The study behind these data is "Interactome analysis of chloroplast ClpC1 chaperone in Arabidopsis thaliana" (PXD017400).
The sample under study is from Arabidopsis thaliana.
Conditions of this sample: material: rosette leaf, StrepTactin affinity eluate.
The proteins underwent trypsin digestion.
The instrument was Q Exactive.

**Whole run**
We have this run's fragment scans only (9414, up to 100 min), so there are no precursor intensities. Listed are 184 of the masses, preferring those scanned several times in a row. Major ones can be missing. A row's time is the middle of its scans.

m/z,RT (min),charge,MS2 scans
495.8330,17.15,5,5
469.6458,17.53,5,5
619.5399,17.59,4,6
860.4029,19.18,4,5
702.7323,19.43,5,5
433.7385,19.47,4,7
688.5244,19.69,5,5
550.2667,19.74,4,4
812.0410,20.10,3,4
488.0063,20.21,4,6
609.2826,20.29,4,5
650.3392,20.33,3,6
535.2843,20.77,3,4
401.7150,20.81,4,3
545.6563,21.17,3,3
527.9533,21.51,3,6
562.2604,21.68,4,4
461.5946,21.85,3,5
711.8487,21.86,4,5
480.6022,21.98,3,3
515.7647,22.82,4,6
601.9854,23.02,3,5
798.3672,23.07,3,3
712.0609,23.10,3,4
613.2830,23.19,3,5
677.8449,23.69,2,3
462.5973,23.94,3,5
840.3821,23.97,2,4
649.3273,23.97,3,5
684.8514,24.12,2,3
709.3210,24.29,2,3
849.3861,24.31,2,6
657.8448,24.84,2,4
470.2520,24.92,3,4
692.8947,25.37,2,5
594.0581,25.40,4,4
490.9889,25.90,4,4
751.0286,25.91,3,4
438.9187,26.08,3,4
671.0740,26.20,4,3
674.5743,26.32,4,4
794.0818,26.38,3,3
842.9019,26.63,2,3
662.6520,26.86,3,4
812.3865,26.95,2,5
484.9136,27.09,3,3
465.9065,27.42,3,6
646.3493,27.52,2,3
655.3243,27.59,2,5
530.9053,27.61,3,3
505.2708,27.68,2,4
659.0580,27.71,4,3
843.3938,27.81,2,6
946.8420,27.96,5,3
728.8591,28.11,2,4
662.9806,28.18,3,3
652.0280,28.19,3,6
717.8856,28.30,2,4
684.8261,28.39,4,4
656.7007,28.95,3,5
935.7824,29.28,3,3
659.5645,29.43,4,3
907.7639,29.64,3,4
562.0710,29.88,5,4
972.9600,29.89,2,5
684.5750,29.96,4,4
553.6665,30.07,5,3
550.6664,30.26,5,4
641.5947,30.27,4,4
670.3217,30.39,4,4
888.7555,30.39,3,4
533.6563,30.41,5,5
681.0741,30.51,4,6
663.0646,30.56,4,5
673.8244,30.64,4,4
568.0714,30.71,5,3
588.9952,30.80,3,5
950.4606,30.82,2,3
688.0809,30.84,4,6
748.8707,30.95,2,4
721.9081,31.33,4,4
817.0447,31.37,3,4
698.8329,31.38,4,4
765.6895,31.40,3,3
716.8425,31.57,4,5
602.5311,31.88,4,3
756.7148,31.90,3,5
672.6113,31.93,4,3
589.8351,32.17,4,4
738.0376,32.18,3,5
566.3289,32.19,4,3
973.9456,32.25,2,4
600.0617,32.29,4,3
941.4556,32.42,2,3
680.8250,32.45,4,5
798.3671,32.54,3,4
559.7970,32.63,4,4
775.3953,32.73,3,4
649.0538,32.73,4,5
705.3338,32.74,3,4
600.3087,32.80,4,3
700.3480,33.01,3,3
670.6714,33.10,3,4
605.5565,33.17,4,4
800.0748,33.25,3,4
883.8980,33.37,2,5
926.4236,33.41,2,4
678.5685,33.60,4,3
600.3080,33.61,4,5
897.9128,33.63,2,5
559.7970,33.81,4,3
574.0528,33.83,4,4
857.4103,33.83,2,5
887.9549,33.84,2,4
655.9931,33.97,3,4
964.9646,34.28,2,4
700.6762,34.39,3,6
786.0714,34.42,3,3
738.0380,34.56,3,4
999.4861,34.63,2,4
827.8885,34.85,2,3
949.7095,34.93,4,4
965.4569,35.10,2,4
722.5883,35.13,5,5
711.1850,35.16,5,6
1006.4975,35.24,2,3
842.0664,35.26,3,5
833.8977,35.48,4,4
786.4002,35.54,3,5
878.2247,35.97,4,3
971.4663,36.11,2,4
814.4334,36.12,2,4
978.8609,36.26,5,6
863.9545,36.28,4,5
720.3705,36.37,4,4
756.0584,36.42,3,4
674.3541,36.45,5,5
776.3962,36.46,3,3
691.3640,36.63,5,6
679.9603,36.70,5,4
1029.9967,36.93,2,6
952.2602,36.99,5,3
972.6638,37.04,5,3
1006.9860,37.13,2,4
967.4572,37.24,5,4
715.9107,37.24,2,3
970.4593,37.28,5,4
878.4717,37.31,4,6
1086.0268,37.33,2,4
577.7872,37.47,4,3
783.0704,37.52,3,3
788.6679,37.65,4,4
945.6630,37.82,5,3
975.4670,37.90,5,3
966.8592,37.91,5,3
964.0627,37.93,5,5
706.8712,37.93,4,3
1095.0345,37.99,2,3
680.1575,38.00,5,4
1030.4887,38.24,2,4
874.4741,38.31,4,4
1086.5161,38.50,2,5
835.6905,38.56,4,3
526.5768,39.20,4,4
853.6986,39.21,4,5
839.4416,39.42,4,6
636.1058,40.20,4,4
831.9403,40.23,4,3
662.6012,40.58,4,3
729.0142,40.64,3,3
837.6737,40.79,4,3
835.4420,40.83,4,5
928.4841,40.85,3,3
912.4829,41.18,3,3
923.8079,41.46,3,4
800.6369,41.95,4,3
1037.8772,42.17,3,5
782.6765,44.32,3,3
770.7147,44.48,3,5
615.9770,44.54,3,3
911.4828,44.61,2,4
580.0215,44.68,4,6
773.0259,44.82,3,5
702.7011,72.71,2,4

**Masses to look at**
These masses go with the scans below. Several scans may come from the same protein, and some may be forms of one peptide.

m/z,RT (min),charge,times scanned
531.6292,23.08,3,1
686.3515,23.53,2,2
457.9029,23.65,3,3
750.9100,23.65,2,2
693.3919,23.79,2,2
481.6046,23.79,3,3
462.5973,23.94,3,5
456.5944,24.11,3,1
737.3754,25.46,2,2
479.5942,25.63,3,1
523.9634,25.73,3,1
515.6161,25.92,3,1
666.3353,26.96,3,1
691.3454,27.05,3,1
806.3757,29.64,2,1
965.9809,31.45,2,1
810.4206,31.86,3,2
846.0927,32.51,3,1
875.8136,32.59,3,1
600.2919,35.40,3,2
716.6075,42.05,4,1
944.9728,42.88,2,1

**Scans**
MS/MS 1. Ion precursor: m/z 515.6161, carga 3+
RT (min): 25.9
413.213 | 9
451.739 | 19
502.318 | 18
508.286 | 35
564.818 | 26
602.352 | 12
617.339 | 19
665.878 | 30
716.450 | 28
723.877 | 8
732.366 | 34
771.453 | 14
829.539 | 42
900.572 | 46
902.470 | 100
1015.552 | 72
Peptide candidates:
* VDTTILGLDDQRAK - high
Labelled peaks:
451.739: y8^2
502.318: y4
508.286: y9^2
564.818: y10^2
617.339: y5
665.878: y12^2
732.366: y6
902.470: y8
1015.552: y9

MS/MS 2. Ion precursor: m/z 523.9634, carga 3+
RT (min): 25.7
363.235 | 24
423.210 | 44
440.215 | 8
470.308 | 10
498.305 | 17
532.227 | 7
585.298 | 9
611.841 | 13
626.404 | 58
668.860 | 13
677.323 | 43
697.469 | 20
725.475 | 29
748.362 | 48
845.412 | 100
Peptide candidates:
* [+27.9949]-RISLKVPAGVDSGSR - very low
* RIS[+27.9949]LKVPAGVDSGSR - very low
Labelled peaks for the first candidate:
363.235: b6^2
423.210: y9^2
440.215: int. PAGVD
470.308: a4
498.305: b4
626.404: b5
677.323: y7
725.475: b6
748.362: y8
845.412: y9

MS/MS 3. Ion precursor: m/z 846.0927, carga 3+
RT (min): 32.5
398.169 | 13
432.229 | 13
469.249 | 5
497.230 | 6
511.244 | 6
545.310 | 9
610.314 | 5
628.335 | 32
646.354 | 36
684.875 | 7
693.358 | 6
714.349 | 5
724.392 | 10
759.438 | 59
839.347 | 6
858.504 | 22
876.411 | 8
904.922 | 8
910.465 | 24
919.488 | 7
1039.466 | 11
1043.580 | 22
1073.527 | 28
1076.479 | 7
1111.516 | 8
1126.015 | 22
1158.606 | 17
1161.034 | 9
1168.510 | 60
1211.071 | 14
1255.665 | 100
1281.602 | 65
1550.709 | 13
Peptide candidates:
* SSSSVEK[+57.0215]NYELPDGQVITIGAER - low
* [+57.0215]-SSSSVEKNYELPDGQVITIGAER - very low
* SSSSVE[+57.0215]KNYELPDGQVITIGAER - very low
Labelled peaks for the first candidate:
398.169: int. PDGQ
545.310: y5
628.335: y12^2
646.354: y6
684.875: y13^2
759.438: y7
858.504: y8
876.411: b8
1039.466: b9
1043.580: y10
1158.606: y11
1168.510: b10
1255.665: y12
1281.602: b11
1550.709: b14

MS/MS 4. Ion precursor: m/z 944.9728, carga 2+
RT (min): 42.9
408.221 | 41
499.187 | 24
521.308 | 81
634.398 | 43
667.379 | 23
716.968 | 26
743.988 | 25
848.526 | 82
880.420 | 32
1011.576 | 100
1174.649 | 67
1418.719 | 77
Peptide candidates:
* AVDGQDEYYTLILNFK - fairly high
Labelled peaks:
408.221: y3
521.308: y4
634.398: y5
848.526: y7
1011.576: y8
1174.649: y9
1418.719: y11

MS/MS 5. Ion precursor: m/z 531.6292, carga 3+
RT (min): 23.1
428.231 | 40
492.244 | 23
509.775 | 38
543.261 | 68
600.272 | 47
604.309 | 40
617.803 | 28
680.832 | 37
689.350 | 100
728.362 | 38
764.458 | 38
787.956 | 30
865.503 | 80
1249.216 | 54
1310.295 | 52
Peptide candidates:
* RVGDDGKTIEYLVK - fairly high
Labelled peaks:
428.231: b4
543.261: b5
600.272: b6
617.803: b11^2
728.362: b7
764.458: y6
865.503: y7

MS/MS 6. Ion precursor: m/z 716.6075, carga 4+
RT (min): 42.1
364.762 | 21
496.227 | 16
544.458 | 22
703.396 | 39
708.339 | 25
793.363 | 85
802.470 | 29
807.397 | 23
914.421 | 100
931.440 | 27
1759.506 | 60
Peptide candidates:
* GVHVAEDVAKDYEDGLEYAVAESVIGK - low
Labelled peaks:
703.396: y7
708.339: b7
793.363: b15^2
802.470: y8
807.397: b8
914.421: b17^2

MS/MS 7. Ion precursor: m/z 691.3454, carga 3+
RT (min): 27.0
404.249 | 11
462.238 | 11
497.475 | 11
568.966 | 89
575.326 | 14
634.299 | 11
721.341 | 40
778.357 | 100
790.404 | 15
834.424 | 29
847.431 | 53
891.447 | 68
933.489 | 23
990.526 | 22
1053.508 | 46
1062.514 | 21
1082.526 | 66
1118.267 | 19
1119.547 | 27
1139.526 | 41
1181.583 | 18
Peptide candidates:
* [+57.0215]-FKEISNAYEVLSDDEKK - very low
* FK[+57.0215]EISNAYEVLSDDEKK - very low
* FKE[+57.0215]ISNAYEVLSDDEKK - very low
Labelled peaks for the first candidate:
404.249: y3
462.238: b3
575.326: b4
634.299: y5
721.341: y6
834.424: y7
847.431: b7
933.489: y8
1062.514: y9
1139.526: b9

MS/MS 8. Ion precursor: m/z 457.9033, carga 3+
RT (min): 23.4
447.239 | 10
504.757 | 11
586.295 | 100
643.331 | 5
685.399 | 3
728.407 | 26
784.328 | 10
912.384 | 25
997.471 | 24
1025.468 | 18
Peptide candidates:
* SLYDRYGEAGLK - fairly high
Labelled peaks:
447.239: y8^2
504.757: y9^2
586.295: y10^2

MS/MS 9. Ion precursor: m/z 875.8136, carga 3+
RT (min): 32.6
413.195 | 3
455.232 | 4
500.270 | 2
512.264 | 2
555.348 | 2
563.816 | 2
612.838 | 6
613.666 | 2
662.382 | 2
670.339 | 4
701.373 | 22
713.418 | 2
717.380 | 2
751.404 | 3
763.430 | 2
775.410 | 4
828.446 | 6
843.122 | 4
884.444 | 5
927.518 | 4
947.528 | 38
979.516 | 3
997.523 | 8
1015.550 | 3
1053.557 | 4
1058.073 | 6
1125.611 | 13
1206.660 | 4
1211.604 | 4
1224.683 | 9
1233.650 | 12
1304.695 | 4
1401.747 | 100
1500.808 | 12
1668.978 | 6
Peptide candidates:
* VPTVDGTVDLKVPAGTQPSTTLVMAK - fairly high
Labelled peaks:
500.270: int. PSTTL
512.264: b5
612.838: b12^2
662.382: y6
670.339: b7
701.373: y14^2
751.404: b8-18
763.430: y7
884.444: b9
947.528: y9
979.516: b10-18
997.523: b10
1125.611: b11
1206.660: b12-18
1224.683: b12
1233.650: y12
1304.695: y13
1401.747: y14
1500.808: y15

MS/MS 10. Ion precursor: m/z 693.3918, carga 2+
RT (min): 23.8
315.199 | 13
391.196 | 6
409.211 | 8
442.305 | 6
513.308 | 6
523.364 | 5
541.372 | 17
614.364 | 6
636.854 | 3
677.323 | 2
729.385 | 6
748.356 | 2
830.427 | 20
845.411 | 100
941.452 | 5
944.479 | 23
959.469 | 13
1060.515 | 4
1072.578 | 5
Peptide candidates:
* ISLKVPAGVDSGSR - fairly high
Labelled peaks:
442.305: b4
523.364: b5-18
541.372: b5
636.854: y13^2
677.323: y7
748.356: y8
845.411: y9
944.479: y10
1072.578: y11

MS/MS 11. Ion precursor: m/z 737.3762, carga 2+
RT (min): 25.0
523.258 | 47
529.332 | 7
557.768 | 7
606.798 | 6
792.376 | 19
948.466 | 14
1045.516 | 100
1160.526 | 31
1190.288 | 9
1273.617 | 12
Peptide candidates:
* VTIDPGVDNSDTLK - fairly high
Labelled peaks:
523.258: y10^2
792.376: y7
948.466: y9
1045.516: y10
1160.526: y11
1273.617: y12

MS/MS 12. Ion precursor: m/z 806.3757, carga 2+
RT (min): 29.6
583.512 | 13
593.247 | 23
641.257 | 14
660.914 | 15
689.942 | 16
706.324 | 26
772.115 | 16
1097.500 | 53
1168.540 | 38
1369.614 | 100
Peptide candidates:
* EISNAYEVLSDDEK - fairly high
Labelled peaks:
593.247: y5
706.324: y6
1097.500: y9
1168.540: y10
1369.614: y12

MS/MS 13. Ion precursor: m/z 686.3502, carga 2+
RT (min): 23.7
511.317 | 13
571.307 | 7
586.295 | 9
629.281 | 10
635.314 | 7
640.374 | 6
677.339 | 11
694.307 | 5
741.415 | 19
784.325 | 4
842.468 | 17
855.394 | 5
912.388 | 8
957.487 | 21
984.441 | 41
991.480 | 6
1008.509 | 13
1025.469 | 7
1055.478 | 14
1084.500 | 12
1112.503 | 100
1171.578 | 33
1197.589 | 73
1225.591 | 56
Peptide candidates:
* SLYDRYGEAGLK - high
Labelled peaks:
586.295: y10^2
635.314: b5
677.339: precursor-18^2
855.394: b7
984.441: b8
991.480: y9-17
1008.509: y9
1055.478: b9
1084.500: a10
1112.503: b10
1171.578: y10
1197.589: a11
1225.591: b11

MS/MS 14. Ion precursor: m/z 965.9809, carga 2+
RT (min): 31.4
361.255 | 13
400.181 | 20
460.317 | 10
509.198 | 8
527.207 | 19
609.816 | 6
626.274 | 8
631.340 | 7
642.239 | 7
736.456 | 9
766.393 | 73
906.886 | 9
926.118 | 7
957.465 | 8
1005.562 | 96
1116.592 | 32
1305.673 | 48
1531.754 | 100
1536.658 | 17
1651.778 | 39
Peptide candidates:
* VGGADPEGDQPGDLYVTLK - fairly high
Labelled peaks:
400.181: b5
460.317: y4
527.207: int. PEGDQ
626.274: b7
736.456: y6
766.393: y14^2
957.465: precursor-17^2
1005.562: y9
1116.592: y10-17
1305.673: y12
1531.754: y14

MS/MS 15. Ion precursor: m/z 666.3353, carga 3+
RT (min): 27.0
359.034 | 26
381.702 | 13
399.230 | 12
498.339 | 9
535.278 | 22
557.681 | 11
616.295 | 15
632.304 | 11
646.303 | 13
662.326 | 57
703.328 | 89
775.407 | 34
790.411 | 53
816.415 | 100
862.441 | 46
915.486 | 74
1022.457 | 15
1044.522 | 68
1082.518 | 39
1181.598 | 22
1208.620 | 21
Peptide candidates:
* FKEISNAYEVLSD[-18.0106]DEKK - very low
* FKEISNAYEVLSDD[-18.0106]EKK - very low
* FKEISNAYEVLSDDE[-18.0106]KK - very low
Labelled peaks for the first candidate:
616.295: y5
703.328: y6
790.411: b7
816.415: y7
915.486: y8
1044.522: y9
1082.518: b9
1181.598: b10

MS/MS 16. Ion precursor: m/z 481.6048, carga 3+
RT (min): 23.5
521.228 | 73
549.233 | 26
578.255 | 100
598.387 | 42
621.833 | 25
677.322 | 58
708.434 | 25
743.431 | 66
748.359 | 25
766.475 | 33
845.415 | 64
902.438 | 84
Peptide candidates:
* ISLK[+57.0215]VPAGVDSGSR - very low
* [+57.0215]-ISLKVPAGVDSGSR - very low
Labelled peaks for the first candidate:
521.228: y5
598.387: b5
621.833: y12^2
677.322: y7
748.359: y8
766.475: b7
845.415: y9

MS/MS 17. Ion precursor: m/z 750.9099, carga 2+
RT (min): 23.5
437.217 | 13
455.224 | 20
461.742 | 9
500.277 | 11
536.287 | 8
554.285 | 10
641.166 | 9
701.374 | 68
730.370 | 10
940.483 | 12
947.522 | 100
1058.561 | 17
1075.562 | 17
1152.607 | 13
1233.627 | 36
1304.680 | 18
Compared with scan 9, this peptide measures about 1124.61 Da lighter. Shared peaks include that scan's y9, y12, y13 and y14^2.
Peptide candidates:
* VPAGTQPSTTLVMAK - high
Labelled peaks:
536.287: b6-18
554.285: b6
701.374: y14^2
940.483: b10
947.522: y9
1058.561: y10-17
1075.562: y10
1152.607: b12
1233.627: y12
1304.680: y13

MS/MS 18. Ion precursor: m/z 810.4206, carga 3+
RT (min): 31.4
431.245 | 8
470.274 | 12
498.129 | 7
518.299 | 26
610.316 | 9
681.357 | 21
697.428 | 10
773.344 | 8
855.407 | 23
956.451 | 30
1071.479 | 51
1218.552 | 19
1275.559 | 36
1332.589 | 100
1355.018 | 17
Peptide candidates:
* VKPTTAVVTSLGGFDTC[+71.0371]YSGQVK - low
Labelled peaks:
518.299: y5
681.357: y6
697.428: b7
855.407: y7
956.451: y8
1071.479: y9
1218.552: y10
1275.559: y11
1332.589: y12

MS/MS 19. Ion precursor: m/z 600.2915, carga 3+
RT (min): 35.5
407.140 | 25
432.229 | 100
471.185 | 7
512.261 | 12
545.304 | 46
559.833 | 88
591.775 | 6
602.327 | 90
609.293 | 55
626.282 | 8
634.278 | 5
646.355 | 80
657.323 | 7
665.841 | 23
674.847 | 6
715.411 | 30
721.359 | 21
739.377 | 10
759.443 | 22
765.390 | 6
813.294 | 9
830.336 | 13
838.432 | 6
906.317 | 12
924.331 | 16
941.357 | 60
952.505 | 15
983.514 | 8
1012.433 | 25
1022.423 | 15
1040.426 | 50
Peptide candidates:
* NYELPDGQVITIGAER with an aluminium ion in place of three protons (+23.958 Da); the site is not settled - low
Labelled peaks:
545.304: y5
646.355: y6
759.443: y7
813.294: b7
924.331: b8-17
941.357: b8
1012.433: a9
1022.423: b9-18
1040.426: b9

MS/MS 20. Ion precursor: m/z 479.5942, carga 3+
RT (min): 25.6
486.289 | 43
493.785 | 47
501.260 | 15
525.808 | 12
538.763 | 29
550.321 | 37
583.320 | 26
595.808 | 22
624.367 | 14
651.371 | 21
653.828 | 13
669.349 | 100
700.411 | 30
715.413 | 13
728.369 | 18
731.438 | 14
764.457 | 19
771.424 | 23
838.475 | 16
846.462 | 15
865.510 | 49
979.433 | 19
Peptide candidates:
* VGDDGKTIEYLVK - high
Labelled peaks:
525.808: y9^2
583.320: y10^2
651.371: y5
669.349: y12^2
764.457: y6
865.510: y7

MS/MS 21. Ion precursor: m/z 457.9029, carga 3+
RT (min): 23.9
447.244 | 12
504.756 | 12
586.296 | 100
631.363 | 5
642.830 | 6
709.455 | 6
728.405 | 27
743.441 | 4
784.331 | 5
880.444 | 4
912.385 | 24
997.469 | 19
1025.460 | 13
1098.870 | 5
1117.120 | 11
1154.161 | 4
Same precursor as scan 8. The peaks in common include scan 8's y8^2, y9^2 and y10^2.
Peptide candidates:
* SLYDRYGEAGLK - fairly high
Labelled peaks:
447.244: y8^2
504.756: y9^2
586.296: y10^2
642.830: y11^2

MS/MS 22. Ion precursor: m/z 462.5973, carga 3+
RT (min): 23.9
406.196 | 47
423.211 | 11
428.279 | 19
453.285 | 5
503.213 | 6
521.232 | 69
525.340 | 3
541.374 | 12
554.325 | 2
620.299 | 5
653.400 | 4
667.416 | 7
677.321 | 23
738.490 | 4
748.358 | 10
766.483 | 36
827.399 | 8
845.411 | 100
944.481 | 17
Same neutral mass as scan 10, in a different charge state and at about the same time. The peaks in common include that scan's b5, y7, y8, y9 and y10.
Peptide candidates:
* ISLKVPAGVDSGSR - fairly high
Labelled peaks:
423.211: y9^2
521.232: y5
541.374: b5
620.299: y6
677.321: y7
738.490: a8
748.358: y8
766.483: b8
827.399: y9-18
845.411: y9
944.481: y10

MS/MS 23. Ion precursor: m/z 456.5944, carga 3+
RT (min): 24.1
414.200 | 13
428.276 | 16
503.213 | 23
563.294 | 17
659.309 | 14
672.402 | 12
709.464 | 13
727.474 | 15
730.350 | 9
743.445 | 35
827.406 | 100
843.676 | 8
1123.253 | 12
Peptide candidates:
* ISLKVPAGVD[-18.0106]SGSR - very low
* ISLKVPAGVDSGS[-18.0106]R - very low
* ISLKVPAGVDS[-18.0106]GSR - very low
Labelled peaks for the first candidate:
414.200: y9^2
503.213: y5
659.309: y7
709.464: b7
730.350: y8
827.406: y9

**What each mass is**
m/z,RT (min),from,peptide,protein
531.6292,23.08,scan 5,RVGDDGKTIEYLVK,CAO
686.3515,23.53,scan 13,SLYDRYGEAGLK,DJA6
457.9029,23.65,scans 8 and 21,SLYDRYGEAGLK,DJA6
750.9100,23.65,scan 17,VPAGTQPSTTLVMAK,DJA6
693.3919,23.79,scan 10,ISLKVPAGVDSGSR,DJA6
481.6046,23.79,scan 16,ISLK[+57.0215]VPAGVDSGSR (only a guess),"DJA6, if the peptide is right"
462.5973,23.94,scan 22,ISLKVPAGVDSGSR,DJA6
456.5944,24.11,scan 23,ISLKVPAGVD[-18.0106]SGSR (only a guess),"DJA6, if the peptide is right"
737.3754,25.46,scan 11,VTIDPGVDNSDTLK,GFA2
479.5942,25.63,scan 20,VGDDGKTIEYLVK,CAO
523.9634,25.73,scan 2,[+27.9949]-RISLKVPAGVDSGSR (only a guess),"DJA6, if the peptide is right"
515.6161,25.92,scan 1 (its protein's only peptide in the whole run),VDTTILGLDDQRAK,APS1 (rests on one peptide)
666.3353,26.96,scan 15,FKEISNAYEVLSD[-18.0106]DEKK (only a guess),"DJA6, if the peptide is right"
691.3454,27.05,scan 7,[+57.0215]-FKEISNAYEVLSDDEKK (only a guess),"DJA6, if the peptide is right"
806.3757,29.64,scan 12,EISNAYEVLSDDEK,DJA6
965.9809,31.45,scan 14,VGGADPEGDQPGDLYVTLK,GFA2
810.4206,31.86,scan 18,VKPTTAVVTSLGGFDTC[+71.0371]YSGQVK (only a guess),"MOJ9.20, if the peptide is right"
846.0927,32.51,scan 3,SSSSVEK[+57.0215]NYELPDGQVITIGAER (only a guess),"ACT7, if the peptide is right"
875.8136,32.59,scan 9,VPTVDGTVDLKVPAGTQPSTTLVMAK,DJA6
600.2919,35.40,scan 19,NYELPDGQVITIGAER + an aluminium ion in place of three protons (+23.958 Da) (site open) (only a guess),"ACT7 (or a close relative), if the peptide is right"
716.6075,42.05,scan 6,GVHVAEDVAKDYEDGLEYAVAESVIGK (uncertain),"CAO, if the peptide is right"
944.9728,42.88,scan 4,AVDGQDEYYTLILNFK,DJA6

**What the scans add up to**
- Scans 4, 8, 9, 10, 12, 13, 17, 21 and 22: 6 peptides of Chaperone protein dnaJ A6, chloroplastic (DJA6, Q9SJZ7). These scans cover residues 129-142, 144-155, 191-206, 295-308 and 365-390 of its 442 residues. Scans 2, 7, 15, 16 and 23 may belong here too.
- Scans 5 and 20: 2 peptides of Signal recognition particle 43 kDa protein, chloroplastic (CAO, O22265). These scans cover residues 329-342 of its 373 residues. Scan 6 may belong here too.
- Scans 11 and 14: 2 peptides of Chaperone protein dnaJ GFA2, mitochondrial (GFA2, Q8GWW8). These scans cover residues 308-321 and 325-343 of its 456 residues.